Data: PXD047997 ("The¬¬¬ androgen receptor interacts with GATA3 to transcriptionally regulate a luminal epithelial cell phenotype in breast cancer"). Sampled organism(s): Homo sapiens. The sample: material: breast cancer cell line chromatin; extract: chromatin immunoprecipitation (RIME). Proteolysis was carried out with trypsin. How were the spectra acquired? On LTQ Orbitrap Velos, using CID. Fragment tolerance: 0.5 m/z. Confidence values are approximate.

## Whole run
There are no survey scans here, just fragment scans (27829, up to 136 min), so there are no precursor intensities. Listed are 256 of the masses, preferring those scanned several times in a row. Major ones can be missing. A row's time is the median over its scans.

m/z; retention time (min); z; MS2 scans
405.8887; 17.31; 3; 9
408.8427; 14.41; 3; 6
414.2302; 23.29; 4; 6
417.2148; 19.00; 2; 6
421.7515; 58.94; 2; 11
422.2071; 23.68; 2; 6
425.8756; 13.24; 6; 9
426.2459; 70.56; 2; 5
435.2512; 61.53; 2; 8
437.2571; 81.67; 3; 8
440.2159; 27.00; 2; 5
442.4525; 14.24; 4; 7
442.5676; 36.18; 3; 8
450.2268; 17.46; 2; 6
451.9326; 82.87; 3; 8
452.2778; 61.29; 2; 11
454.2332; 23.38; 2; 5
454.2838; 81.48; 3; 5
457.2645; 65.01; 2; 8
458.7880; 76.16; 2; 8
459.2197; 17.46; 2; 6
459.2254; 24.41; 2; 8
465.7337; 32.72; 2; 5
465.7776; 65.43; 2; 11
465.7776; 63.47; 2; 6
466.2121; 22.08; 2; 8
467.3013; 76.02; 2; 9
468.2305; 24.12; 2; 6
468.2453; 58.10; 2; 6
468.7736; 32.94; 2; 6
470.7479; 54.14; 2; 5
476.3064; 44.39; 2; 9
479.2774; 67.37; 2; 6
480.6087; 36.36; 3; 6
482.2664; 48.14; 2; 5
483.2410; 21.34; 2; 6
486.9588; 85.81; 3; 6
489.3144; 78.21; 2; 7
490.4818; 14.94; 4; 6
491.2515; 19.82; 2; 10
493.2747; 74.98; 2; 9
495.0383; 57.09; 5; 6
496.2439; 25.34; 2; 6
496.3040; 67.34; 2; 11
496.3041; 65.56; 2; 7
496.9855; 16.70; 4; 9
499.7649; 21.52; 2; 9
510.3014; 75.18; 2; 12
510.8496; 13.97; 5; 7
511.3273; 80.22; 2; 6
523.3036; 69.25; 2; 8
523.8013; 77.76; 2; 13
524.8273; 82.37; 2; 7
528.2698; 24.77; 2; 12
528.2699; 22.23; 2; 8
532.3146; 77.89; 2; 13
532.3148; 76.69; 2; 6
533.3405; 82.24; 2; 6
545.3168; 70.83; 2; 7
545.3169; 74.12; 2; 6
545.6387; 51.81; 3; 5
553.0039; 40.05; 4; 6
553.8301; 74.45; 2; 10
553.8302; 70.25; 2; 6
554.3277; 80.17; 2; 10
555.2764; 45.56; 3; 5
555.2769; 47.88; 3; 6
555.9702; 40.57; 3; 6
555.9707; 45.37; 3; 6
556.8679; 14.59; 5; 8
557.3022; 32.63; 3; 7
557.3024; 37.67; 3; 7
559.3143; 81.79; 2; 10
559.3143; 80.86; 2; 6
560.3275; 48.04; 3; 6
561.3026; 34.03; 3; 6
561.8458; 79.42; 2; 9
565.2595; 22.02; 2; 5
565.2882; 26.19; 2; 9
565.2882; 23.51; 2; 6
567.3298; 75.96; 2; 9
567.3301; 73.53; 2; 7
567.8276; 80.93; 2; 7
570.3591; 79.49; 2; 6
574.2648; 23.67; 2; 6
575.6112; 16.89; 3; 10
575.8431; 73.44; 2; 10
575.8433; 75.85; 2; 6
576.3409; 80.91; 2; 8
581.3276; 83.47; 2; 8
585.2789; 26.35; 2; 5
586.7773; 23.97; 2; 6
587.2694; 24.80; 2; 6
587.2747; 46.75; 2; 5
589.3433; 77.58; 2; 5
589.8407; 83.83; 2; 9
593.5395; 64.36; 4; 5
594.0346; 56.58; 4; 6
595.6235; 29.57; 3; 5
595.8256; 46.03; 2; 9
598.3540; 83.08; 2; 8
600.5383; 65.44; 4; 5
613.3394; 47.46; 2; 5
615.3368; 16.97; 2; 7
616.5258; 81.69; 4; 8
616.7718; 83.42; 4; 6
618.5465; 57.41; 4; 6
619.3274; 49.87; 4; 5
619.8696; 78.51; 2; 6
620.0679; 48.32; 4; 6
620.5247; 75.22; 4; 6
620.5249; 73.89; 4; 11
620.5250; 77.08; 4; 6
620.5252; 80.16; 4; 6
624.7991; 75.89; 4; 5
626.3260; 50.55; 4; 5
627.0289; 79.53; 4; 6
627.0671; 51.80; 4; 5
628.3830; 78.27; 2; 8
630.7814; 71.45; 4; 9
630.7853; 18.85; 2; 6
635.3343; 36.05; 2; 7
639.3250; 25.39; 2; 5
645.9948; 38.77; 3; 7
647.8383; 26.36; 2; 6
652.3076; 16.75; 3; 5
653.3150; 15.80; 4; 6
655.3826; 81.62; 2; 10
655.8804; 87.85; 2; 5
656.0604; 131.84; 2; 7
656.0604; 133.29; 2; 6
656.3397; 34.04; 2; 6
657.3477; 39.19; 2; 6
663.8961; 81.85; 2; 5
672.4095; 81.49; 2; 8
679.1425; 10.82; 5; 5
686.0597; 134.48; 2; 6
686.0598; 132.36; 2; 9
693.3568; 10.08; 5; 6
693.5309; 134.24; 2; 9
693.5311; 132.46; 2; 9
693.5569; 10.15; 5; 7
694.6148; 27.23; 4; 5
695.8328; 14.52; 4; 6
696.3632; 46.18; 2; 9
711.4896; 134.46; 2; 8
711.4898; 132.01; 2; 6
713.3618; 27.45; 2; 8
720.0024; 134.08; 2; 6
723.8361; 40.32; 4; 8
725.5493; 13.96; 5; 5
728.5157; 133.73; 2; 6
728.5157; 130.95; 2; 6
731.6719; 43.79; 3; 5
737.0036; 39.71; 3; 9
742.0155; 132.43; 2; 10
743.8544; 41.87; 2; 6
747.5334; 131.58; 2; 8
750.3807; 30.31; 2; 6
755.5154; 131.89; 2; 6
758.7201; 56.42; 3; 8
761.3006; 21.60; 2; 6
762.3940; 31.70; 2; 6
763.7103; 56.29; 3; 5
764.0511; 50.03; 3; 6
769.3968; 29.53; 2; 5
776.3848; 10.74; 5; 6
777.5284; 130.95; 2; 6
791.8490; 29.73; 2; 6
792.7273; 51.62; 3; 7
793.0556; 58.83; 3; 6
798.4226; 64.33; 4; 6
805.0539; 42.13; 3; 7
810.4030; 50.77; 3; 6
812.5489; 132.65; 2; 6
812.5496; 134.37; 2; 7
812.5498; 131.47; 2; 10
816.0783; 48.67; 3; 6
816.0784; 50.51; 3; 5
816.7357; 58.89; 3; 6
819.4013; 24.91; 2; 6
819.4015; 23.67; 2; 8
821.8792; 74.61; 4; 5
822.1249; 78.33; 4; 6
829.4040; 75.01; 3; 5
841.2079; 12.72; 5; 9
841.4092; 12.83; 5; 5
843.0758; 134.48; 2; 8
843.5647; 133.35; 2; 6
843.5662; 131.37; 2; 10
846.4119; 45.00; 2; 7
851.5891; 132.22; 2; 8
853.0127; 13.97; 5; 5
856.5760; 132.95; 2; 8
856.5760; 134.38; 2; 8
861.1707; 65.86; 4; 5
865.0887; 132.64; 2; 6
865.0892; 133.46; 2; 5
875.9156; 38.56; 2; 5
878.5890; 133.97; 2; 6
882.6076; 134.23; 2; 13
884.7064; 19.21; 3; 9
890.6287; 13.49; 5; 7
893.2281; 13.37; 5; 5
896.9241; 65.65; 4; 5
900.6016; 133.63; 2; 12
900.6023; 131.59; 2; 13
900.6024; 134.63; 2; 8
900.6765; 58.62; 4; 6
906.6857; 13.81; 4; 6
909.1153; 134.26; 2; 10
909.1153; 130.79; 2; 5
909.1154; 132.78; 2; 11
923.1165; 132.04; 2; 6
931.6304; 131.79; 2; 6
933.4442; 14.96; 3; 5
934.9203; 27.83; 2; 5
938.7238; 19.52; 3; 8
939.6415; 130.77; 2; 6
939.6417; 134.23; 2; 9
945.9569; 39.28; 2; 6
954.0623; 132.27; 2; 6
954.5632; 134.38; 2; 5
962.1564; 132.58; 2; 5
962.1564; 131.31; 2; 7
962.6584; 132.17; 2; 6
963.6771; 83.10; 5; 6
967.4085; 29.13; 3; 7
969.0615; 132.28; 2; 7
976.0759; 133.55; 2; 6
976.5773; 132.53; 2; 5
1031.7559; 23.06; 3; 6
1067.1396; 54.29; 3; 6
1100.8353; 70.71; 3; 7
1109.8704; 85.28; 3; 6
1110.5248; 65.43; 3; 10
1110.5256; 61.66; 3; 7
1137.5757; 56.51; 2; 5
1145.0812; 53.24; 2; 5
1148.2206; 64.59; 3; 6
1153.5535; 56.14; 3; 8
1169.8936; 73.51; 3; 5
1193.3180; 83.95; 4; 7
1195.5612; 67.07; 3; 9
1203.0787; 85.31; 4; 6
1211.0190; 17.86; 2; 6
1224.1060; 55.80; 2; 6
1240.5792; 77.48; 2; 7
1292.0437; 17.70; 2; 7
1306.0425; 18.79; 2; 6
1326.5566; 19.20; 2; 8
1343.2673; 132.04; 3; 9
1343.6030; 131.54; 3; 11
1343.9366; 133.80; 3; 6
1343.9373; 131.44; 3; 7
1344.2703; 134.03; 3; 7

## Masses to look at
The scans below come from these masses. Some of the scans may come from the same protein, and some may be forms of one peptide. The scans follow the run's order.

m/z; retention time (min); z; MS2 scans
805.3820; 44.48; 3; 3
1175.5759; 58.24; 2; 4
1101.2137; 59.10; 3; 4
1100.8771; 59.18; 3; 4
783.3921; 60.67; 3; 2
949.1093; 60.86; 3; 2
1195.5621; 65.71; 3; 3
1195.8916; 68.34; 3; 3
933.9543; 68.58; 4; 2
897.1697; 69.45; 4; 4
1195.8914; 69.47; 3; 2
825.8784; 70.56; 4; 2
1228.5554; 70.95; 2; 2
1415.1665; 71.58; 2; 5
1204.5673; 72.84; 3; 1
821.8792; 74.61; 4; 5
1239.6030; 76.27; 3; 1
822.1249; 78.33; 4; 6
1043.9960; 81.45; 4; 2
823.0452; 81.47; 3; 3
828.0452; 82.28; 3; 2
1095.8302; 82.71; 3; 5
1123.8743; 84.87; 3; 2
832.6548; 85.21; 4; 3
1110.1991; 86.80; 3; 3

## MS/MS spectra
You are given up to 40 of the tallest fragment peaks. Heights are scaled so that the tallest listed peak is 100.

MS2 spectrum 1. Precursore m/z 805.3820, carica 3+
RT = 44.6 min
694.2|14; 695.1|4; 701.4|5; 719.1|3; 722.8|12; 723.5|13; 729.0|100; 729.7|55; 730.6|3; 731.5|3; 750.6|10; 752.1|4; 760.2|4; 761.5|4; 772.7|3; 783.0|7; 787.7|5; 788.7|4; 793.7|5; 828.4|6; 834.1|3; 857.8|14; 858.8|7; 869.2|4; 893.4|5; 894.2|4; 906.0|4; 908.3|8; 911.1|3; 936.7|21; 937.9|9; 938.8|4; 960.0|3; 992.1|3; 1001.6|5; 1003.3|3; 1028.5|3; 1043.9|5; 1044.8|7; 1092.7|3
Putative peptide: DDPSQSAN(+0.98)VLGEAQKLN(+0.98)DSQAPK
Conf.: very low
Alternative assignments: DDPSQSAN(+0.98)VLGEAQKLNDSQ(+0.98)APK (very low); DDPSQSANVLGEAQ(+0.98)KLN(+0.98)DSQAPK (very low); DDPSQSANVLGEAQ(+0.98)KLNDSQ(+0.98)APK (very low)
Too few site-determining ions to place the modification firmly.
Source protein: Immunoglobulin G-binding protein A (spa, P38507, Staphylococcus aureus), a common contaminant, if the peptide is right
Fragment assignments (top candidate): y9 at 1001.6, y13(2+) at 694.2, y14(2+) at 750.6, y16(2+) at 857.8, y18(2+) at 936.7, y21(3+) at 729.0, b7 at 701.4, b10 at 1028.5

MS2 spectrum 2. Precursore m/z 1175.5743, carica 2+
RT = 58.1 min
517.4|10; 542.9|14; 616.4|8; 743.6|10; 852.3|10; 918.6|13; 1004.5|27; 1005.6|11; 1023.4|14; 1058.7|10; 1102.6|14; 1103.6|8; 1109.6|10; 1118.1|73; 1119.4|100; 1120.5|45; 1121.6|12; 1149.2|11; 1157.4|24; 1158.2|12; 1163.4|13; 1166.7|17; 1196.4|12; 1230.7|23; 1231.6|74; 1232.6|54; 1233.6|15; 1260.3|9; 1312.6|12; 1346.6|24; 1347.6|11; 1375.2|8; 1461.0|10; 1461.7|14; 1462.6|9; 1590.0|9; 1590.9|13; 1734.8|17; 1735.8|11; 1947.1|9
Putative peptide: N(+0.98)GFIQSLKDDPSQ(+0.98)STNVLGEAK
Conf.: low
Alternative assignments: N(+0.98)GFIQSLKDDPSQSTN(+0.98)VLGEAK (very low)
Too few site-determining ions to place the modification firmly.
Source protein: Immunoglobulin G-binding protein A (spa, P38507, Staphylococcus aureus), a common contaminant
Fragment assignments (top candidate): y5 at 517.4, y6 at 616.4, y9 at 918.6, y12 at 1231.6, y13 at 1346.6, y14 at 1461.7, y16(2+) at 852.3, y21(2+) at 1118.1, b9 at 1004.5, b10 at 1119.4, b16 at 1734.8, b18 at 1947.1, b10-17 or b21(2+) at 1102.6, p-18(2+) at 1166.7, b9 isotope at 1005.6, b10 isotope at 1120.5, y12 isotope at 1232.6, y13 isotope at 1347.6, y14 isotope at 1462.6, b16 isotope at 1735.8

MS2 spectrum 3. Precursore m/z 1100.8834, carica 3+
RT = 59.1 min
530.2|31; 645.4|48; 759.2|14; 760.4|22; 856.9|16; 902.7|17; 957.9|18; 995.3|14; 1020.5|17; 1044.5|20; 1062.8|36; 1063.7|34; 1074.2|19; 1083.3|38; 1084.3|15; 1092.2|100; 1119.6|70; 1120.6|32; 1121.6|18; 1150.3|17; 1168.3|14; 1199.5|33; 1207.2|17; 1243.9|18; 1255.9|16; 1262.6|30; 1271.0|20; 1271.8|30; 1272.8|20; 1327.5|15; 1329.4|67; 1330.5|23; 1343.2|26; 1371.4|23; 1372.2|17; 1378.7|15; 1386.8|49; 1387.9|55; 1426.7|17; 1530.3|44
Putative peptide: NGFIQSLKDDPSQSANVLGEAQ(+0.98)KLNDSQAPK
Conf.: very low
Alternative assignments: NGFIQSLKDDPSQSANVLGEAQKLN(+0.98)DSQAPK (very low); NGFIQSLKDDPSQSAN(+0.98)VLGEAQKLNDSQAPK (very low); NGFIQSLKDDPSQSANVLGEAQKLNDSQ(+0.98)APK (very low)
Too few site-determining ions to place the modification firmly.
Source protein: Immunoglobulin G-binding protein A (spa, P38507, Staphylococcus aureus), a common contaminant, if the peptide is right
Fragment assignments (top candidate): y5 at 530.2, y6 at 645.4, y7 at 759.2, y12 at 1329.4, y13 at 1386.8, y16(2+) at 856.9, y21(2+) at 1092.2, y23(2+) at 1207.2, y24(2+) at 1271.0, y25(2+) at 1327.5, y26(2+) at 1371.4, b7 at 760.4, b18(2+) at 957.9, b24(2+) at 1271.8, y12 isotope at 1330.5

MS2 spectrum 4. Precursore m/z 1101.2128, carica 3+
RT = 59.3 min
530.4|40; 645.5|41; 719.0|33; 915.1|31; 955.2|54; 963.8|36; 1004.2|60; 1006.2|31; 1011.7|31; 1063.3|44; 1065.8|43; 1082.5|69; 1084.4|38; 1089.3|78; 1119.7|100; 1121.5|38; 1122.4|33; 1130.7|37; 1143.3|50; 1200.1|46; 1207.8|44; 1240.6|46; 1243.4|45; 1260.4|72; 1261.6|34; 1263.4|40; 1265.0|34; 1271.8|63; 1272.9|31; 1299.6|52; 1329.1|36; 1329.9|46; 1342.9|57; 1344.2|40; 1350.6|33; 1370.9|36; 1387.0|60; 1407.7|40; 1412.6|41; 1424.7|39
Putative peptide: none found

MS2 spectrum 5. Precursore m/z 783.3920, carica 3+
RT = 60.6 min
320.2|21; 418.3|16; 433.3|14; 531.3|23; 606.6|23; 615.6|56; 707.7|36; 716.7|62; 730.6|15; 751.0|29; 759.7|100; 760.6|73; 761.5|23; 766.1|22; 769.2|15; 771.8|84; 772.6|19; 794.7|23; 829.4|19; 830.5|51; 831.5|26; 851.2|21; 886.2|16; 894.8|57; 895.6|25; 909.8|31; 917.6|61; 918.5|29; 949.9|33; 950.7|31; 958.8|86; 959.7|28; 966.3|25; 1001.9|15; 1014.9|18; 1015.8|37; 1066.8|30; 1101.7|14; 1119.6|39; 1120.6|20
Putative peptide: N(+0.98)GFIQSLKDDPSQSAN(+0.98)LLAEAK
Conf.: fairly high
Source protein: Immunoglobulin G-binding protein A (spa, P38507, Staphylococcus aureus), a common contaminant
Fragment assignments: y4 at 418.3, y5 at 531.3, y8 at 830.5, y9 at 917.6, y12(2+) at 615.6, y14(2+) at 730.6, y15(2+) at 794.7, y16(2+) at 851.2, y17(2+) at 894.8, y18(2+) at 958.8, y19(2+) at 1014.9, b3 at 320.2, b4 at 433.3, b10 at 1119.6, b13(2+) at 716.7, b17(2+) at 909.8, b18(2+) at 966.3, b19(2+) at 1001.9, b21(2+) at 1101.7, y12-18(2+) at 606.6, b13-18(2+) at 707.7, b14-18(2+) at 751.0, y7 or b14(2+) at 759.7, y8 isotope at 831.5, y9 isotope at 918.5, b10 isotope at 1120.6

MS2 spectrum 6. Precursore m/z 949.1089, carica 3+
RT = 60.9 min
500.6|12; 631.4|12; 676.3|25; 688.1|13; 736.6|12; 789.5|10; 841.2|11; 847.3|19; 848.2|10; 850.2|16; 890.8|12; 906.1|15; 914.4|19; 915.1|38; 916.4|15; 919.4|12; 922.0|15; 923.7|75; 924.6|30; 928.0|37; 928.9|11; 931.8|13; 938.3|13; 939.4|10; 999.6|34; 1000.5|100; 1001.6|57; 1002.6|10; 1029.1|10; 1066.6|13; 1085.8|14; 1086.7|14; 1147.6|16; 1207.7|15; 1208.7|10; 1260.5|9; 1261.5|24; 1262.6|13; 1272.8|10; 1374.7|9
Putative peptide: FNKDQQSAFYEILNM(+15.99)PNLN(+0.98)EEQR
Conf.: low
Alternative assignments: FNKDQQSAFYEILNM(+15.99)PNLNEEQ(+0.98)R (very low)
Too few site-determining ions to place the modification firmly.
Source protein: Immunoglobulin G-binding protein A (spa, P38507, Staphylococcus aureus), a common contaminant
Fragment assignments (top candidate): y5 at 676.3, y6 at 789.5, y8 at 1000.5, y9 at 1147.6, y10 at 1261.5, y10(2+) at 631.4, y11 at 1374.7, y11(2+) at 688.1, y14(2+) at 890.8, y16(2+) at 999.6, b8 at 919.4, b9 at 1066.6, b12(2+) at 736.6, b14(2+) at 850.2, b15(2+) at 923.7, b17(2+) at 1029.1, b18(2+) at 1085.8, b20(2+) at 1207.7, b14-18(2+) at 841.2, y8 isotope at 1001.6, y10 isotope at 1262.6

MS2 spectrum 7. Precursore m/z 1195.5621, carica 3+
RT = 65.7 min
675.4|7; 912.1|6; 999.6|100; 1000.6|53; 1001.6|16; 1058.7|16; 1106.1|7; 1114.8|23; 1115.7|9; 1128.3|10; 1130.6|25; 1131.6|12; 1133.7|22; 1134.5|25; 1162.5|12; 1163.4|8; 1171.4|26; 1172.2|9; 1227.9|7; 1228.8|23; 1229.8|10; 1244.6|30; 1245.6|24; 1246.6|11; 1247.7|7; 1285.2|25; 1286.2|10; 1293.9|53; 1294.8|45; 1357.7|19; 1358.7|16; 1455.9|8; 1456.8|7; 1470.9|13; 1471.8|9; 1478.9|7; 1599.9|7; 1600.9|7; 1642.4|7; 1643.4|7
Putative peptide: ADAQQN(+0.98)KFNKDQQSAFYEILNMPNLNEEQR
Conf.: very low
Alternative assignments: ADAQ(+0.98)QNKFNKDQQSAFYEILNMPNLNEEQR (very low); ADAQQNKFN(+0.98)KDQQSAFYEILNMPNLNEEQR (very low); ADAQQ(+0.98)NKFNKDQQSAFYEILNMPNLNEEQR (very low)
Too few site-determining ions to place the modification firmly.
Source protein: Immunoglobulin G-binding protein A (spa, P38507, Staphylococcus aureus), a common contaminant, if the peptide is right
Fragment assignments (top candidate): y5 at 675.4, y8 at 999.6, y9 at 1130.6, y10 at 1244.6, y11 at 1357.7, y12 at 1470.9, y13 at 1599.9, y24(2+) at 1478.9, y28(3+) at 1133.7, b16(2+) at 912.1, b19(2+) at 1114.8, b20(2+) at 1171.4, b22(2+) at 1293.9, b25(2+) at 1455.9, y8 isotope at 1000.6, y9 isotope at 1131.6, y10 isotope at 1245.6, y11 isotope at 1358.7, y12 isotope at 1471.8, y13 isotope at 1600.9

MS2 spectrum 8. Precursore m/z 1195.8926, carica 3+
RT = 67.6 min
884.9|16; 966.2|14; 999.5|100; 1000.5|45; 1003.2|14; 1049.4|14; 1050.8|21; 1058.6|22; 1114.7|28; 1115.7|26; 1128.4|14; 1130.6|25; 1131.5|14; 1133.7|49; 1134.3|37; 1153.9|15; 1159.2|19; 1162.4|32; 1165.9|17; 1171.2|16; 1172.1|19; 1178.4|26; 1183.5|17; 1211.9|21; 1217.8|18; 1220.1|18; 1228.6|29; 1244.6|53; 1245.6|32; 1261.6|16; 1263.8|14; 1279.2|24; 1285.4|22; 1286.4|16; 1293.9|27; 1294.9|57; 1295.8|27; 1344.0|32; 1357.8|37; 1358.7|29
Putative peptide: unknown

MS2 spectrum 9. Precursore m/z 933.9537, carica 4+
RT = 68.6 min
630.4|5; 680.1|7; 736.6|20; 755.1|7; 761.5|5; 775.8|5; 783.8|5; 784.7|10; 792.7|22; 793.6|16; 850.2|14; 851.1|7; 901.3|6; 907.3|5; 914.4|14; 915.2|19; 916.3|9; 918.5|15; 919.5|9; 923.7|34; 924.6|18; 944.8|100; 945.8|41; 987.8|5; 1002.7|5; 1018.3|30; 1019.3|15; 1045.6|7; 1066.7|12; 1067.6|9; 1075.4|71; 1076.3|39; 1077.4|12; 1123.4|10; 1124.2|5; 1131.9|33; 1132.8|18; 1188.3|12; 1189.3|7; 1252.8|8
Putative peptide: FNKDQQSAFYEILNM(+15.99)PNLNEEQRN(+0.98)GFIQSLK
Conf.: low
Alternative assignments: FNKDQQSAFYEILNM(+15.99)PNLNEEQRNGFIQ(+0.98)SLK (very low); FNKDQQSAFYEILNM(+15.99)PNLN(+0.98)EEQRNGFIQSLK (very low); FNKDQQSAFYEILNM(+15.99)PN(+0.98)LNEEQRNGFIQSLK (very low)
Too few site-determining ions to place the modification firmly.
Source protein: Immunoglobulin G-binding protein A (spa, P38507, Staphylococcus aureus), a common contaminant
Fragment assignments (top candidate): y7 at 792.7, y16(2+) at 944.8, y16(3+) at 630.4, y17(2+) at 1018.3, y18(2+) at 1075.4, y19(2+) at 1131.9, y19(3+) at 755.1, y20(2+) at 1188.3, y21(2+) at 1252.8, b6 at 761.5, b9 at 1066.7, b11(2+) at 680.1, b12(2+) at 736.6, b14(2+) at 850.2, b15(2+) at 923.7, y9-18 at 1045.6, b9 isotope at 1067.6

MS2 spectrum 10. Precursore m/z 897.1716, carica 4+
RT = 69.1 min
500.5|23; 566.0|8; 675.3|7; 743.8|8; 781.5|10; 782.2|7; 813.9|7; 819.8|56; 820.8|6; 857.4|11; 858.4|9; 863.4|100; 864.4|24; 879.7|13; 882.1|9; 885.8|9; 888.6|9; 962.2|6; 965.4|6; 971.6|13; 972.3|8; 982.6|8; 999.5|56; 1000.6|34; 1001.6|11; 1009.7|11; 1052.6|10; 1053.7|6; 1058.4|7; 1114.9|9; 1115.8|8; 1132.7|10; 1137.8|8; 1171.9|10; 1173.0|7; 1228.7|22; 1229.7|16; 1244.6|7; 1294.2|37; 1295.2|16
Putative peptide: ADAQQN(+0.98)KFN(+0.98)KDQQSAFYEILNMPNLNEEQR
Conf.: very low
Alternative assignments: ADAQQN(+0.98)KFNKDQ(+0.98)QSAFYEILNMPNLNEEQR (very low); ADAQQN(+0.98)KFNKDQQ(+0.98)SAFYEILNMPNLNEEQR (very low); ADAQQNKFN(+0.98)KDQQ(+0.98)SAFYEILNMPNLNEEQR (very low)
Too few site-determining ions to place the modification firmly.
Source protein: Immunoglobulin G-binding protein A (spa, P38507, Staphylococcus aureus), a common contaminant, if the peptide is right
Fragment assignments (top candidate): y5 at 675.3, y8 at 999.5, y8(2+) at 500.5, y9(2+) at 566.0, y14(2+) at 882.1, b18(2+) at 1058.4, b19(2+) at 1114.9, b19(3+) at 743.8, b20(2+) at 1171.9, b20(3+) at 781.5, b21(2+) at 1228.7, b21(3+) at 819.8, b22(2+) at 1294.2, b22(3+) at 863.4, y8 isotope at 1000.6

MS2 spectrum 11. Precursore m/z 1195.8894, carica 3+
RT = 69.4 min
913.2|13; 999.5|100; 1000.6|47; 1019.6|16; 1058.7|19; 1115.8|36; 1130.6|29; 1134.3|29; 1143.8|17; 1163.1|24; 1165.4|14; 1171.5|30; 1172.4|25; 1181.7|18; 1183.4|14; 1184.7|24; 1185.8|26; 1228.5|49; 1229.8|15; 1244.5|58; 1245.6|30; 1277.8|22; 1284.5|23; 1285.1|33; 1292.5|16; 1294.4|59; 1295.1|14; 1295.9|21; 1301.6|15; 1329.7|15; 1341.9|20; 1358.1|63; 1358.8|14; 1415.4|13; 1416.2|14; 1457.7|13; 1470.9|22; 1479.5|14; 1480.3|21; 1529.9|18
Putative peptide: ADAQQNKFN(+0.98)KDQQ(+0.98)SAFYEILNMPNLNEEQR
Conf.: very low
Alternative assignments: ADAQQNKFN(+0.98)KDQ(+0.98)QSAFYEILNMPNLNEEQR (very low); ADAQQN(+0.98)KFN(+0.98)KDQQSAFYEILNMPNLNEEQR (very low); ADAQQN(+0.98)KFNKDQQ(+0.98)SAFYEILNMPNLNEEQR (very low)
Too few site-determining ions to place the modification firmly.
Source protein: Immunoglobulin G-binding protein A (spa, P38507, Staphylococcus aureus), a common contaminant, if the peptide is right
Fragment assignments (top candidate): y8 at 999.5, y9 at 1130.6, y10 at 1244.5, y12 at 1470.9, y28(3+) at 1134.3, b18(2+) at 1058.7, b20(2+) at 1171.5, b21(2+) at 1228.5, b22(2+) at 1294.4, y8 isotope at 1000.6, y10 isotope at 1245.6

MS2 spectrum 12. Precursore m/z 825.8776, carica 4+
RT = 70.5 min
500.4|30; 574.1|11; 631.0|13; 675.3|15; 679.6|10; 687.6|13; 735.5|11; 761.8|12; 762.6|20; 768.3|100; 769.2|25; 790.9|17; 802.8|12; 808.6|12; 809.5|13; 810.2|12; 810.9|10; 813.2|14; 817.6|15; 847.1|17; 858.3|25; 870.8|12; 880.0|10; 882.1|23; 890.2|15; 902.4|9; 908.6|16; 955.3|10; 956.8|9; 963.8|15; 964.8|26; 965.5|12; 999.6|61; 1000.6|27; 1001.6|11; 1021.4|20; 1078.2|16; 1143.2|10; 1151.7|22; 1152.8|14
Putative peptide: ADN(+0.98)NFNKEQQNAFYEILNM(+15.99)PNLNEEQR
Conf.: very low
Alternative assignments: ADNN(+0.98)FNKEQQNAFYEILNM(+15.99)PNLNEEQR (very low); ADNNFNKEQQN(+0.98)AFYEILNM(+15.99)PNLNEEQR (very low); ADNNFN(+0.98)KEQQNAFYEILNM(+15.99)PNLNEEQR (very low)
Too few site-determining ions to place the modification firmly.
Source protein: Immunoglobulin G-binding protein A (spa, P38507, Staphylococcus aureus), a common contaminant, if the peptide is right
Fragment assignments (top candidate): y5 at 675.3, y7 at 902.4, y8 at 999.6, y8(2+) at 500.4, y13(2+) at 808.6, y14(2+) at 890.2, y15(2+) at 963.8, b13(2+) at 761.8, b16(2+) at 964.8, b18(2+) at 1078.2, b19(2+) at 1151.7, y8 isotope at 1000.6

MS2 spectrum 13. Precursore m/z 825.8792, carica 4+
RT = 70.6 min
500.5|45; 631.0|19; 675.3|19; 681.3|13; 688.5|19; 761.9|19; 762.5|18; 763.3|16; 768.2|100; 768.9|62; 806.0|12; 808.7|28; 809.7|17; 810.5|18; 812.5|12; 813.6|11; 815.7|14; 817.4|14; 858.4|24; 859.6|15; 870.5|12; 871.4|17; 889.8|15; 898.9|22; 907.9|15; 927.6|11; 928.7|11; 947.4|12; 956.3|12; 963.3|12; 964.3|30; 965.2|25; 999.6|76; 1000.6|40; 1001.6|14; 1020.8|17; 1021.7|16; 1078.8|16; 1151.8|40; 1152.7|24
Putative peptide: ADN(+0.98)NFNKEQQNAFYEILNM(+15.99)PNLNEEQR
Conf.: very low
Alternative assignments: ADNN(+0.98)FNKEQQNAFYEILNM(+15.99)PNLNEEQR (very low); ADNNFN(+0.98)KEQQNAFYEILNM(+15.99)PNLNEEQR (very low); ADNNFNKEQQN(+0.98)AFYEILNM(+15.99)PNLNEEQR (very low)
Too few site-determining ions to place the modification firmly.
Source protein: Immunoglobulin G-binding protein A (spa, P38507, Staphylococcus aureus), a common contaminant, if the peptide is right
Fragment assignments (top candidate): y5 at 675.3, y8 at 999.6, y8(2+) at 500.5, y10(2+) at 631.0, y13(2+) at 808.7, y14(2+) at 889.8, y15(2+) at 963.3, b12(2+) at 688.5, b13(2+) at 761.9, b15(2+) at 907.9, b16(2+) at 964.3, b19(2+) at 1151.8, b15-18(2+) at 898.9, y8 isotope at 1000.6

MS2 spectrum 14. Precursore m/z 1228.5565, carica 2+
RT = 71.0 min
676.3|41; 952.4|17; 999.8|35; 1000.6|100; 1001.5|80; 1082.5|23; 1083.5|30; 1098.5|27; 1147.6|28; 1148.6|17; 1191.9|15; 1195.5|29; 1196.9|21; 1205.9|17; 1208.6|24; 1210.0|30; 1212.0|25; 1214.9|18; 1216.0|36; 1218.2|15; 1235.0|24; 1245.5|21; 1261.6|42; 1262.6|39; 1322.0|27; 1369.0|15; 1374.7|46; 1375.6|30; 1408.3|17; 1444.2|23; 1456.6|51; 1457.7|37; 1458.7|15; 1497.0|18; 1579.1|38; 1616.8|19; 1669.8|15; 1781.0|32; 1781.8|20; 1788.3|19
Putative peptide: DQQSAFYEILNM(+15.99)PNLN(+0.98)EEQR
Conf.: low
Alternative assignments: DQQSAFYEILNM(+15.99)PNLNEEQ(+0.98)R (very low)
Too few site-determining ions to place the modification firmly.
Source protein: Immunoglobulin G-binding protein A (spa, P38507, Staphylococcus aureus), a common contaminant
Fragment assignments (top candidate): y5 at 676.3, y8 at 1000.6, y9 at 1147.6, y10 at 1261.6, y11 at 1374.7, y13 at 1616.8, y16(2+) at 999.8, b9 at 1082.5, b10 at 1195.5, b12 at 1456.6, b15 at 1781.0, b8-17 at 952.4, y8 isotope at 1001.5, y9 isotope at 1148.6, y10 isotope at 1262.6, y11 isotope at 1375.6, b12 isotope at 1457.7, b15 isotope at 1781.8

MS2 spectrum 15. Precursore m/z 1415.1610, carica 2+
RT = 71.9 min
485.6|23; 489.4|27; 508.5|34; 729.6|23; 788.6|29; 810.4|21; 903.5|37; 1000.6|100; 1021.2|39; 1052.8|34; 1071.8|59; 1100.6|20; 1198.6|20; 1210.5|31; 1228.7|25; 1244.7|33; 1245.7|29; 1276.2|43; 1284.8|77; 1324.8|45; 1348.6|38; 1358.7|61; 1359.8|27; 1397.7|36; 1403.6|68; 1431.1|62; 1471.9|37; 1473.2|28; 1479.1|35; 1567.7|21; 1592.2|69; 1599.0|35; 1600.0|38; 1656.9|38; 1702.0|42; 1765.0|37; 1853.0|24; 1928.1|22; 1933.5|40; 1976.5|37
Putative peptide: FNKDQQSAFYEILNMPN(+0.98)LNEEQR
Conf.: medium
Alternative assignments: FNKDQQSAFYEILNMPNLN(+0.98)EEQR (very low); FNKDQQSAFYEILNMPNLNEEQ(+0.98)R (very low)
Too few site-determining ions to place the modification firmly.
Source protein: Immunoglobulin G-binding protein A (spa, P38507, Staphylococcus aureus), a common contaminant
Fragment assignments (top candidate): y6 at 788.6, y7 at 903.5, y8 at 1000.6, y12 at 1471.9, y21(2+) at 1284.8, y10-17 at 1228.7, b13-17 at 1567.7, y11 or b11 at 1358.7

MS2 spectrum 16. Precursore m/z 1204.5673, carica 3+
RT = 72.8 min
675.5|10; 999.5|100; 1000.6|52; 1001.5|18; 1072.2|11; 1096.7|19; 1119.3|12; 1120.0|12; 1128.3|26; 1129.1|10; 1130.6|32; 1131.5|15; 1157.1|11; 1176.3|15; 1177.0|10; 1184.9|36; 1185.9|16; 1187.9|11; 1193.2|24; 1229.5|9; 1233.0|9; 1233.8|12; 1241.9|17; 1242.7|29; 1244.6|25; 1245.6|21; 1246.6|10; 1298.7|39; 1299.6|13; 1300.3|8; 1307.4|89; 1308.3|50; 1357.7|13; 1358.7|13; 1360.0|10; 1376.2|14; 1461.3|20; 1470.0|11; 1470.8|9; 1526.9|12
Putative peptide: ADAQQNKFNKDQQS(+27.99)AFYEILNMPNLNEEQR
Conf.: very low
Source protein: Immunoglobulin G-binding protein A (spa, P38507, Staphylococcus aureus), a common contaminant, if the peptide is right
Fragment assignments: y5 at 675.5, y8 at 999.5, y9 at 1130.6, y10 at 1244.6, y11 at 1357.7, y19(2+) at 1177.0, b19(2+) at 1128.3, b20(2+) at 1184.9, b21(2+) at 1241.9, b22(2+) at 1307.4, b11-18 at 1242.7, b19-18(2+) or y27(3+) at 1119.3, y8 isotope at 1000.6, y9 isotope at 1131.5, y10 isotope at 1245.6, y11 isotope at 1358.7

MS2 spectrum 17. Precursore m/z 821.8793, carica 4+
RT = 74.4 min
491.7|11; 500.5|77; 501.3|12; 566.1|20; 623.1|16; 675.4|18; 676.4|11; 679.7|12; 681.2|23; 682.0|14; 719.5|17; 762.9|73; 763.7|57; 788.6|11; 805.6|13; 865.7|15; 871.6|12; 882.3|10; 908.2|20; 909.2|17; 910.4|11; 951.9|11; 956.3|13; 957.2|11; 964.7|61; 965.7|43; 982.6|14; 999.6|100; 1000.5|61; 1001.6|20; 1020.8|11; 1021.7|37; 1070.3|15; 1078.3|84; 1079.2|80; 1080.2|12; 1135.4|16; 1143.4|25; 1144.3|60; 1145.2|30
Putative peptide: ADNNFNKEQQN(+0.98)AFYEILNMPNLNEEQR
Conf.: very low
Alternative assignments: ADN(+0.98)NFNKEQQNAFYEILNMPNLNEEQR (very low); ADNN(+0.98)FNKEQQNAFYEILNMPNLNEEQR (very low); ADNNFN(+0.98)KEQQNAFYEILNMPNLNEEQR (very low)
Too few site-determining ions to place the modification firmly.
Source protein: Immunoglobulin G-binding protein A (spa, P38507, Staphylococcus aureus), a common contaminant, if the peptide is right
Fragment assignments (top candidate): y5 at 675.4, y8 at 999.6, y8(2+) at 500.5, y9(2+) at 566.1, y14(2+) at 882.3, b15(2+) at 908.2, b16(2+) at 964.7, b17(2+) at 1020.8, b18(2+) at 1078.3, b19(2+) at 1143.4, y8 isotope at 1000.5

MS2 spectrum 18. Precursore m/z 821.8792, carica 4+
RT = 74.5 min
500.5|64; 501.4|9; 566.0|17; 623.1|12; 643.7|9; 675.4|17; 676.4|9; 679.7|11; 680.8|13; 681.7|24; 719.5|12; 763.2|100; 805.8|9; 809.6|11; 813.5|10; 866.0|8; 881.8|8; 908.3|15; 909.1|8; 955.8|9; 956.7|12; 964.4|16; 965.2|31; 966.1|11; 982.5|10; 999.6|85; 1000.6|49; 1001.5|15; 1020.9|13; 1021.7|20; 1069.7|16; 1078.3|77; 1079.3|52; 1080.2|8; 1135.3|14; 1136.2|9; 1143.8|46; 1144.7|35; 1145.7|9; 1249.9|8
Putative peptide: ADNNFNKEQQN(+0.98)AFYEILNMPNLNEEQR
Conf.: very low
Alternative assignments: ADNNFNKEQQ(+0.98)NAFYEILNMPNLNEEQR (very low); ADNNFNKEQ(+0.98)QNAFYEILNMPNLNEEQR (very low); ADN(+0.98)NFNKEQQNAFYEILNMPNLNEEQR (very low)
Too few site-determining ions to place the modification firmly.
Source protein: Immunoglobulin G-binding protein A (spa, P38507, Staphylococcus aureus), a common contaminant, if the peptide is right
Fragment assignments (top candidate): y5 at 675.4, y8 at 999.6, y8(2+) at 500.5, y9(2+) at 566.0, y10(2+) at 623.1, y14(2+) at 881.8, b15(2+) at 908.3, b16(2+) at 964.4, b17(2+) at 1020.9, b18(2+) at 1078.3, b19(2+) at 1143.8, y15(2+) or b16-18(2+) at 955.8, y8 isotope at 1000.6

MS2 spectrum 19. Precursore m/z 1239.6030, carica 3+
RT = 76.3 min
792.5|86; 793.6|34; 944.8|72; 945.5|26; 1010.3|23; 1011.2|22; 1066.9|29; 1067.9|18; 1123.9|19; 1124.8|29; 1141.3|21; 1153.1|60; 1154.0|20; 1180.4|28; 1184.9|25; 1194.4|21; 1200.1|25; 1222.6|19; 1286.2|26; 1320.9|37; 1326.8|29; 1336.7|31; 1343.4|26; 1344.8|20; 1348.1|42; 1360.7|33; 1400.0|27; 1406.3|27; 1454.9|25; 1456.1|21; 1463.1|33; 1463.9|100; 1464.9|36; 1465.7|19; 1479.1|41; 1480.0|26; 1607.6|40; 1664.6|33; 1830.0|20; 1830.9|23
Putative peptide: FNKDQQSAFYEILNMPNLNEEQRN(+0.98)GFIQSLK
Conf.: medium
Source protein: Immunoglobulin G-binding protein A (spa, P38507, Staphylococcus aureus), a common contaminant, if the peptide is right
Fragment assignments: y7 at 792.5, y11 at 1320.9, y16(2+) at 944.8, y17(2+) at 1010.3, y19(2+) at 1123.9, y20(2+) at 1180.4, y23(2+) at 1400.0, y25(2+) at 1479.1, y28(2+) at 1664.6, y29(3+) at 1153.1, b15 at 1830.0, b24(2+) at 1463.1, b9 or y18(2+) at 1066.9, y7 isotope at 793.6, b15 isotope at 1830.9

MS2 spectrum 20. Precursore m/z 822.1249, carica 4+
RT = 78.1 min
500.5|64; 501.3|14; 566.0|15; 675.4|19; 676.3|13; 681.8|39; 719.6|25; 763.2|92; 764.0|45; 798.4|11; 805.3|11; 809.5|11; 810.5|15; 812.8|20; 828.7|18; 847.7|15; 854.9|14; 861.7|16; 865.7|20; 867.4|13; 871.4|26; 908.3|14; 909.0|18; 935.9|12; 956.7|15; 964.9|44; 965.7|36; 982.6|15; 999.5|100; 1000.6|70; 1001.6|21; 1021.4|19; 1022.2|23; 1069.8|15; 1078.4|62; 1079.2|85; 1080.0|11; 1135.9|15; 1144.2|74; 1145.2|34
Putative peptide: ADN(+0.98)NFNKEQQN(+0.98)AFYEILNMPNLNEEQR
Conf.: very low
Alternative assignments: ADNN(+0.98)FNKEQQN(+0.98)AFYEILNMPNLNEEQR (very low); ADNNFN(+0.98)KEQQN(+0.98)AFYEILNMPNLNEEQR (very low); ADNNFNKEQQ(+0.98)N(+0.98)AFYEILNMPNLNEEQR (very low)
Too few site-determining ions to place the modification firmly.
Source protein: Immunoglobulin G-binding protein A (spa, P38507, Staphylococcus aureus), a common contaminant, if the peptide is right
Fragment assignments (top candidate): y5 at 675.4, y8 at 999.5, y8(2+) at 500.5, y9(2+) at 566.0, b7 at 805.3, b15(2+) at 908.3, b16(2+) at 964.9, b17(2+) at 1021.4, b18(2+) at 1078.4, b19(2+) at 1144.2, y8 isotope at 1000.6

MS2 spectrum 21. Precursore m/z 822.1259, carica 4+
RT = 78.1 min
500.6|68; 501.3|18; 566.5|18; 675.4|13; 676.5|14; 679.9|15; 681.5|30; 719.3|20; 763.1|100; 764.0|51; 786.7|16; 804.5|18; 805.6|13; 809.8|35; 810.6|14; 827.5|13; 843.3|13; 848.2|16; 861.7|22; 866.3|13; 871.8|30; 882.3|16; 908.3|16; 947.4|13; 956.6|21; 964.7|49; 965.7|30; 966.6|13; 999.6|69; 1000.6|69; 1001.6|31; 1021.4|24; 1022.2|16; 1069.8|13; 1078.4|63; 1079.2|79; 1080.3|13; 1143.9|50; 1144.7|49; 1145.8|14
Putative peptide: none found

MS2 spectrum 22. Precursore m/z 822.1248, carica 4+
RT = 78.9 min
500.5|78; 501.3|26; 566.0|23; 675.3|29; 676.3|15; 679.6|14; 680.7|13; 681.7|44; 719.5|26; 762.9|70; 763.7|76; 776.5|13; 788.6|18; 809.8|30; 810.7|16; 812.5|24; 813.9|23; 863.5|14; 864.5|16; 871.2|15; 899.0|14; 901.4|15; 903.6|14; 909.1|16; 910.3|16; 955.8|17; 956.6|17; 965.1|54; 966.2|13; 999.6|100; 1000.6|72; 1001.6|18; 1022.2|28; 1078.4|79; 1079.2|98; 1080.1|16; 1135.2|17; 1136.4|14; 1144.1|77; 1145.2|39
Putative peptide: ADNNFNKEQQ(+0.98)N(+0.98)AFYEILNMPNLNEEQR
Conf.: very low
Alternative assignments: ADNNFNKEQ(+0.98)QN(+0.98)AFYEILNMPNLNEEQR (very low); ADNNFNKEQ(+0.98)Q(+0.98)NAFYEILNMPNLNEEQR (very low)
Too few site-determining ions to place the modification firmly.
Source protein: Immunoglobulin G-binding protein A (spa, P38507, Staphylococcus aureus), a common contaminant, if the peptide is right
Fragment assignments (top candidate): y5 at 675.3, y6 at 788.6, y8 at 999.6, y8(2+) at 500.5, y9(2+) at 566.0, y11(2+) at 679.6, y15(2+) at 955.8, b16(2+) at 965.1, b18(2+) at 1078.4, b19(2+) at 1144.1, b19-18(2+) at 1135.2, y8 isotope at 1000.6

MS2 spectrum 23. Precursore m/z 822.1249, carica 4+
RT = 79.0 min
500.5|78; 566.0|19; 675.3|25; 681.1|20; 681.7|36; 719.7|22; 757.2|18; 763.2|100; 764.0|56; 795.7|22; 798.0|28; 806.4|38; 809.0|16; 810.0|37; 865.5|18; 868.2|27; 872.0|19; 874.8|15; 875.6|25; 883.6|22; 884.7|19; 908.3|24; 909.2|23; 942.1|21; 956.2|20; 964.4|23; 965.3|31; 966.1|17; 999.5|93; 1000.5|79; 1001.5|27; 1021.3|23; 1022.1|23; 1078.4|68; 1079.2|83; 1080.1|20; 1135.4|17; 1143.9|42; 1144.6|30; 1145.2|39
Putative peptide: ADN(+0.98)NFN(+0.98)KEQQNAFYEILNMPNLNEEQR
Conf.: very low
Alternative assignments: ADN(+0.98)N(+0.98)FNKEQQNAFYEILNMPNLNEEQR (very low); ADNN(+0.98)FN(+0.98)KEQQNAFYEILNMPNLNEEQR (very low)
Too few site-determining ions to place the modification firmly.
Source protein: Immunoglobulin G-binding protein A (spa, P38507, Staphylococcus aureus), a common contaminant, if the peptide is right
Fragment assignments (top candidate): y5 at 675.3, y8 at 999.5, y8(2+) at 500.5, y9(2+) at 566.0, b7 at 806.4, b15(2+) at 908.3, b16(2+) at 965.3, b17(2+) at 1021.3, b18(2+) at 1078.4, b19(2+) at 1143.9

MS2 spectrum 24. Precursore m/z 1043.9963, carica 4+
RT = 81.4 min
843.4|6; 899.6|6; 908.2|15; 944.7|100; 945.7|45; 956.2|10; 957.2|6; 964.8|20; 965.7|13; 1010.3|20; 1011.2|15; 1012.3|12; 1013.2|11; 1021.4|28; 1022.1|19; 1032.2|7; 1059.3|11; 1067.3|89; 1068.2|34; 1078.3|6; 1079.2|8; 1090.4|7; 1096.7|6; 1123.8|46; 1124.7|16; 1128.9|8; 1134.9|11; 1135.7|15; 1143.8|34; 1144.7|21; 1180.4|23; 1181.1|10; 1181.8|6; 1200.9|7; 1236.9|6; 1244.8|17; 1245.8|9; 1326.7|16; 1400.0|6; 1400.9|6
Putative peptide: none found

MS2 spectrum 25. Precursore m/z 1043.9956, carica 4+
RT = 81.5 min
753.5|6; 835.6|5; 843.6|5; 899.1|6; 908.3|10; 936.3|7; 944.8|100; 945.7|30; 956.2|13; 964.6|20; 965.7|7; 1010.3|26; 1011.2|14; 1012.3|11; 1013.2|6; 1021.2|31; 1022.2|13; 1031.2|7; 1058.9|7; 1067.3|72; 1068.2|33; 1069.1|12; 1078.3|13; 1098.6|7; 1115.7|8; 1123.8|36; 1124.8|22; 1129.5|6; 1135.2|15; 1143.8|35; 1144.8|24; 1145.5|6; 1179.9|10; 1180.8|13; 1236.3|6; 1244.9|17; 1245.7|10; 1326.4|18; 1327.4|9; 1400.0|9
Putative peptide: unassigned

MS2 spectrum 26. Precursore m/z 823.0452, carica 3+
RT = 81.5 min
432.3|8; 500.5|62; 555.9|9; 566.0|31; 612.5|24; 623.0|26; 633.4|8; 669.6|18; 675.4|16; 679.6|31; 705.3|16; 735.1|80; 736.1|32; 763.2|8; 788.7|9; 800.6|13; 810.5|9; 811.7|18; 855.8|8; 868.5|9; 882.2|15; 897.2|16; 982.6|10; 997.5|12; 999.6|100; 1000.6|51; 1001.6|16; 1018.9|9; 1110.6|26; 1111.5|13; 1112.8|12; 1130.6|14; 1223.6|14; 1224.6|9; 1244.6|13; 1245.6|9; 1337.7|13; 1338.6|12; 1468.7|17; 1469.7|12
Putative peptide: DQQS(+27.99)AFYEILNMPNLNEEQR
Conf.: medium
Alternative assignments: (+27.99)-DQQSAFYEILNMPNLNEEQR (very low)
Too few site-determining ions to place the modification firmly.
Source protein: Immunoglobulin G-binding protein A (spa, P38507, Staphylococcus aureus), a common contaminant
Fragment assignments (top candidate): y3 at 432.3, y5 at 675.4, y8 at 999.6, y8(2+) at 500.5, y9 at 1130.6, y9(2+) at 566.0, y10 at 1244.6, y10(2+) at 623.0, y11(2+) at 679.6, y13(2+) at 800.6, y14(2+) at 882.2, b6 at 705.3, b7 at 868.5, b8 at 997.5, b9 at 1110.6, b9(2+) at 555.9, b10 at 1223.6, b10(2+) at 612.5, b11 at 1337.7, b11(2+) at 669.6, b12 at 1468.7, b12(2+) at 735.1, b15(2+) at 897.2, b17(2+) at 1018.9, y8 isotope at 1000.6, b9 isotope at 1111.5, b10 isotope at 1224.6, y10 isotope at 1245.6, b11 isotope at 1338.6, b12 isotope at 1469.7

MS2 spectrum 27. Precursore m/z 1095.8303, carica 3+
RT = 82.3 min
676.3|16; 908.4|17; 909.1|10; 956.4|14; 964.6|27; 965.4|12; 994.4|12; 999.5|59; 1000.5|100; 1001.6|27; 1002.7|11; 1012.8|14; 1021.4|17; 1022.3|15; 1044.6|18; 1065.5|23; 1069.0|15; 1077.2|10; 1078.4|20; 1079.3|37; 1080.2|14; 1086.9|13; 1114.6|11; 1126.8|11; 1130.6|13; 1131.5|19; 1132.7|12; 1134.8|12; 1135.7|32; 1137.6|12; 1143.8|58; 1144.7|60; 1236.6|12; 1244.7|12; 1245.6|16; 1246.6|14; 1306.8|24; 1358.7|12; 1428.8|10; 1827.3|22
Putative peptide: unknown

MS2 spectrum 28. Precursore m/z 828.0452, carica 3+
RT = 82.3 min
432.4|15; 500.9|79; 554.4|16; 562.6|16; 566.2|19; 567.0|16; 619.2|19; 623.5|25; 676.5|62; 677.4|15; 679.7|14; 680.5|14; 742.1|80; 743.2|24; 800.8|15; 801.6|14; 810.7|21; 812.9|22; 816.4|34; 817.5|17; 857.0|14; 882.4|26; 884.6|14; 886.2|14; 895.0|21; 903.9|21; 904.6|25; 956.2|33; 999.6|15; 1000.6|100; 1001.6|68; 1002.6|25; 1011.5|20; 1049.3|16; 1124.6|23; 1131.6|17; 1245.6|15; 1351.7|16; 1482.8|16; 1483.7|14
Putative peptide: EQQN(+0.98)AFYEILNMPNLN(+0.98)EEQR
Conf.: very low
Alternative assignments: EQ(+0.98)QNAFYEILNMPNLN(+0.98)EEQR (very low); EQQ(+0.98)NAFYEILNMPNLN(+0.98)EEQR (very low); EQQN(+0.98)AFYEILNMPN(+0.98)LNEEQR (very low)
Too few site-determining ions to place the modification firmly.
Source protein: Immunoglobulin G-binding protein A (spa, P38507, Staphylococcus aureus), a common contaminant, if the peptide is right
Fragment assignments (top candidate): y3 at 432.4, y8 at 1000.6, y8(2+) at 500.9, y9 at 1131.6, y10 at 1245.6, y10(2+) at 623.5, y11(2+) at 679.7, y15(2+) at 956.2, y17(2+) at 1049.3, b8 at 1011.5, b9 at 1124.6, b11 at 1351.7, b12 at 1482.8, b12(2+) at 742.1, b5-18 at 554.4, b15-18(2+) at 895.0, y5 or b11(2+) at 676.5, b7 or y14(2+) at 882.4, y8 isotope at 1001.6, b12 isotope at 1483.7

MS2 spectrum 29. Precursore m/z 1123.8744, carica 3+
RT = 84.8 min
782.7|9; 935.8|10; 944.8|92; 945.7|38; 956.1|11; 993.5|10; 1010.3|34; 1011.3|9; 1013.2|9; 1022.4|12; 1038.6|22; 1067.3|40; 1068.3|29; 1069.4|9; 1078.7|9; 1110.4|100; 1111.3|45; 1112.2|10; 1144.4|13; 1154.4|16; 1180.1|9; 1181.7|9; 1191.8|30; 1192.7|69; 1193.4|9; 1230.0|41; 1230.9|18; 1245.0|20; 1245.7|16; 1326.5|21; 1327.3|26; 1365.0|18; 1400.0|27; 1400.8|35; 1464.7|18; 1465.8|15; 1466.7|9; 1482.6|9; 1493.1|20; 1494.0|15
Putative peptide: EQQN(+0.98)AFYEILNMPNLNEEQRN(+0.98)GFIQSLK
Conf.: very low
Alternative assignments: EQ(+0.98)QNAFYEILNMPNLNEEQRN(+0.98)GFIQSLK (very low); EQQ(+0.98)NAFYEILNMPNLNEEQRN(+0.98)GFIQSLK (very low); EQQNAFYEILN(+0.98)MPNLNEEQRN(+0.98)GFIQSLK (very low)
Too few site-determining ions to place the modification firmly.
Source protein: Immunoglobulin G-binding protein A (spa, P38507, Staphylococcus aureus), a common contaminant, if the peptide is right
Fragment assignments (top candidate): y10 at 1191.8, y13(2+) at 782.7, y16(2+) at 944.8, y17(2+) at 1010.3, y18(2+) at 1067.3, y20(2+) at 1180.1, y21(2+) at 1245.0, y22(2+) at 1326.5, y23(2+) at 1400.0, y25(2+) at 1493.1, y26(3+) at 1038.6, b12 at 1482.6, b19(2+) at 1154.4, b8-18 at 993.5, b12-18 at 1464.7, b12-18 isotope at 1465.8

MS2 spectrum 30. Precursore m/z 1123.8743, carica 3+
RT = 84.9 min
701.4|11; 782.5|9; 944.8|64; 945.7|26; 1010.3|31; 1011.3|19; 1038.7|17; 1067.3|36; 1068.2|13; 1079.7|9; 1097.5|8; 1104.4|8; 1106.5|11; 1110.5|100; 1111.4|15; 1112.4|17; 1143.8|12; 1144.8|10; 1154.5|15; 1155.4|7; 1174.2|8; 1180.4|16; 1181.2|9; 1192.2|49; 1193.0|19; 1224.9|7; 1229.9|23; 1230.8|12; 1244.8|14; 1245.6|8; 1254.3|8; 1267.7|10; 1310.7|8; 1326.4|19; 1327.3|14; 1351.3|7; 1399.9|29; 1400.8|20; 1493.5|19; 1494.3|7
Putative peptide: EQQN(+0.98)AFYEILNMPNLNEEQRN(+0.98)GFIQSLK
Conf.: very low
Alternative assignments: EQ(+0.98)QNAFYEILNMPNLNEEQRN(+0.98)GFIQSLK (very low); EQQ(+0.98)NAFYEILNMPNLNEEQRN(+0.98)GFIQSLK (very low)
Too few site-determining ions to place the modification firmly.
Source protein: Immunoglobulin G-binding protein A (spa, P38507, Staphylococcus aureus), a common contaminant, if the peptide is right
Fragment assignments (top candidate): y13(2+) at 782.5, y16(2+) at 944.8, y17(2+) at 1010.3, y18(2+) at 1067.3, y20(2+) at 1180.4, y21(2+) at 1244.8, y22(2+) at 1326.4, y23(2+) at 1399.9, b6-18 at 701.4, b9-18 at 1106.5

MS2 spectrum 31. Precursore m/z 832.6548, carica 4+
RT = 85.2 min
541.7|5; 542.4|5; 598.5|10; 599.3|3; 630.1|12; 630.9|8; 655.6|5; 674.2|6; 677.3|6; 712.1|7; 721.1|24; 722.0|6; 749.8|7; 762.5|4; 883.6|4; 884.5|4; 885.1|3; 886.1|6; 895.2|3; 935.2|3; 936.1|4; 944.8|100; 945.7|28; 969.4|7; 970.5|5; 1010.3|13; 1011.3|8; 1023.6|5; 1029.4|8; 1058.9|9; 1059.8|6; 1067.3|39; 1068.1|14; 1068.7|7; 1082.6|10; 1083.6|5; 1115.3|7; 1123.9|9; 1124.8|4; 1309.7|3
Putative peptide: DQQSAFYEILNMPNLNEEQRN(+0.98)GFIQSLK
Conf.: very low
Alternative assignments: DQQSAFYEILNMPN(+0.98)LNEEQRNGFIQSLK (very low); DQQSAFYEILNMPNLN(+0.98)EEQRNGFIQSLK (very low)
Too few site-determining ions to place the modification firmly.
Source protein: Immunoglobulin G-binding protein A (spa, P38507, Staphylococcus aureus), a common contaminant, if the peptide is right
Fragment assignments (top candidate): y16(2+) at 944.8, y16(3+) at 630.1, y17(2+) at 1010.3, y18(2+) at 1067.3, b6 at 677.3, b8 at 969.4, b9 at 1082.6, b10(2+) at 598.5, b11 at 1309.7, b12(2+) at 721.1, y19(2+) or b19-18(2+) at 1123.9, b8 isotope at 970.5, b9 isotope at 1083.6

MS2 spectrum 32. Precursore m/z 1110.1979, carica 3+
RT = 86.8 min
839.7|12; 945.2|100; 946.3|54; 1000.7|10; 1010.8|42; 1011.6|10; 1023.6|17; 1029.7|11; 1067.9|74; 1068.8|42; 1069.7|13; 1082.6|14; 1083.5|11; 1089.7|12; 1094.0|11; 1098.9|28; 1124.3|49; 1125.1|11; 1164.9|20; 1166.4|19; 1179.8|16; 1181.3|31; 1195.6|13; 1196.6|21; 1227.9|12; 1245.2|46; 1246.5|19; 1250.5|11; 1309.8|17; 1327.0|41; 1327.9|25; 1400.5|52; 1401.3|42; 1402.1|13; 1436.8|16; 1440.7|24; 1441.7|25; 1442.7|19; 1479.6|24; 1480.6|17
Putative peptide: DQQSAFYEILNMPNLN(+0.98)EEQRN(+0.98)GFIQSLK
Conf.: very low
Alternative assignments: DQQSAFYEILNMPNLNEEQRN(+0.98)GFIQ(+0.98)SLK (very low); DQQSAFYEILNMPNLNEEQ(+0.98)RN(+0.98)GFIQSLK (very low); DQQSAFYEILNMPN(+0.98)LNEEQRN(+0.98)GFIQSLK (very low)
Too few site-determining ions to place the modification firmly.
Source protein: Immunoglobulin G-binding protein A (spa, P38507, Staphylococcus aureus), a common contaminant, if the peptide is right
Fragment assignments (top candidate): y14(2+) at 839.7, y16(2+) at 945.2, y17(2+) at 1010.8, y18(2+) at 1067.9, y19(2+) at 1124.3, y21(2+) at 1245.2, y22(2+) at 1327.0, y23(2+) at 1400.5, y25(2+) at 1479.6, b9 at 1082.6, b10 at 1195.6, b11 at 1309.8, b12 at 1440.7, b9 isotope at 1083.5, b12 isotope at 1441.7

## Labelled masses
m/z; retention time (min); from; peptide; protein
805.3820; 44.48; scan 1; DDPSQSAN(+0.98)VLGEAQKLN(+0.98)DSQAPK (only a guess); spa of Staphylococcus aureus, a contaminant, if the peptide is right
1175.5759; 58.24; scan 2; N(+0.98)GFIQSLKDDPSQ(+0.98)STNVLGEAK (site uncertain); spa of Staphylococcus aureus, a contaminant
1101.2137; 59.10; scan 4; unknown; -
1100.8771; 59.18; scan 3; NGFIQSLKDDPSQSANVLGEAQ(+0.98)KLNDSQAPK (only a guess); spa of Staphylococcus aureus, a contaminant, if the peptide is right
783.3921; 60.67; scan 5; N(+0.98)GFIQSLKDDPSQSAN(+0.98)LLAEAK; spa of Staphylococcus aureus, a contaminant
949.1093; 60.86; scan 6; FNKDQQSAFYEILNM(+15.99)PNLN(+0.98)EEQR (site uncertain); spa of Staphylococcus aureus, a contaminant
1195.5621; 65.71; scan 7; ADAQQN(+0.98)KFNKDQQSAFYEILNMPNLNEEQR (only a guess); spa of Staphylococcus aureus, a contaminant, if the peptide is right
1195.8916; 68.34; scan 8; unknown; -
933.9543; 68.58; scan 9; FNKDQQSAFYEILNM(+15.99)PNLNEEQRN(+0.98)GFIQSLK (site uncertain); spa of Staphylococcus aureus, a contaminant
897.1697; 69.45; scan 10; ADAQQN(+0.98)KFN(+0.98)KDQQSAFYEILNMPNLNEEQR (only a guess); spa of Staphylococcus aureus, a contaminant, if the peptide is right
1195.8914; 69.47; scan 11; ADAQQNKFN(+0.98)KDQQ(+0.98)SAFYEILNMPNLNEEQR (only a guess); spa of Staphylococcus aureus, a contaminant, if the peptide is right
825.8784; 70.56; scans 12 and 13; ADN(+0.98)NFNKEQQNAFYEILNM(+15.99)PNLNEEQR (only a guess); spa of Staphylococcus aureus, a contaminant, if the peptide is right
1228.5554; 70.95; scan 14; DQQSAFYEILNM(+15.99)PNLN(+0.98)EEQR (site uncertain); spa of Staphylococcus aureus, a contaminant
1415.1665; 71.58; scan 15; FNKDQQSAFYEILNMPN(+0.98)LNEEQR (site uncertain); spa of Staphylococcus aureus, a contaminant
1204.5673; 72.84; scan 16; ADAQQNKFNKDQQS(+27.99)AFYEILNMPNLNEEQR (only a guess); spa of Staphylococcus aureus, a contaminant, if the peptide is right
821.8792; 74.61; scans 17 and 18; ADNNFNKEQQN(+0.98)AFYEILNMPNLNEEQR (only a guess); spa of Staphylococcus aureus, a contaminant, if the peptide is right
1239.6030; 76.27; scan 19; FNKDQQSAFYEILNMPNLNEEQRN(+0.98)GFIQSLK (uncertain); spa of Staphylococcus aureus, a contaminant, if the peptide is right
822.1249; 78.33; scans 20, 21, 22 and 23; ADNNFNKEQQ(+0.98)N(+0.98)AFYEILNMPNLNEEQR (only a guess); spa of Staphylococcus aureus, a contaminant, if the peptide is right
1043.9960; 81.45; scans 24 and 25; unknown; -
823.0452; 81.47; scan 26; DQQS(+27.99)AFYEILNMPNLNEEQR (site uncertain); spa of Staphylococcus aureus, a contaminant
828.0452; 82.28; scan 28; EQQN(+0.98)AFYEILNMPNLN(+0.98)EEQR (only a guess); spa of Staphylococcus aureus, a contaminant, if the peptide is right
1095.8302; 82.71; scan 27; unknown; -
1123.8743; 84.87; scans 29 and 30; EQQN(+0.98)AFYEILNMPNLNEEQRN(+0.98)GFIQSLK (only a guess); spa of Staphylococcus aureus, a contaminant, if the peptide is right
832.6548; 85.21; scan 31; DQQSAFYEILNMPNLNEEQRN(+0.98)GFIQSLK (only a guess); spa of Staphylococcus aureus, a contaminant, if the peptide is right
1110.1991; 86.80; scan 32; DQQSAFYEILNMPNLN(+0.98)EEQRN(+0.98)GFIQSLK (only a guess); spa of Staphylococcus aureus, a contaminant, if the peptide is right

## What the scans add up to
- Scans 2, 5, 6, 9, 14, 15 and 26: 5 peptides of Immunoglobulin G-binding protein A (spa, P38507, Staphylococcus aureus), a common contaminant. These scans cover residues 100-144 and 181-202 of its 508 residues. Scans 1, 3, 7, 10, 11, 12, 13, 16, 17, 18, 19, 20, 22, 23, 28, 29, 30, 31 and 32 may belong here too.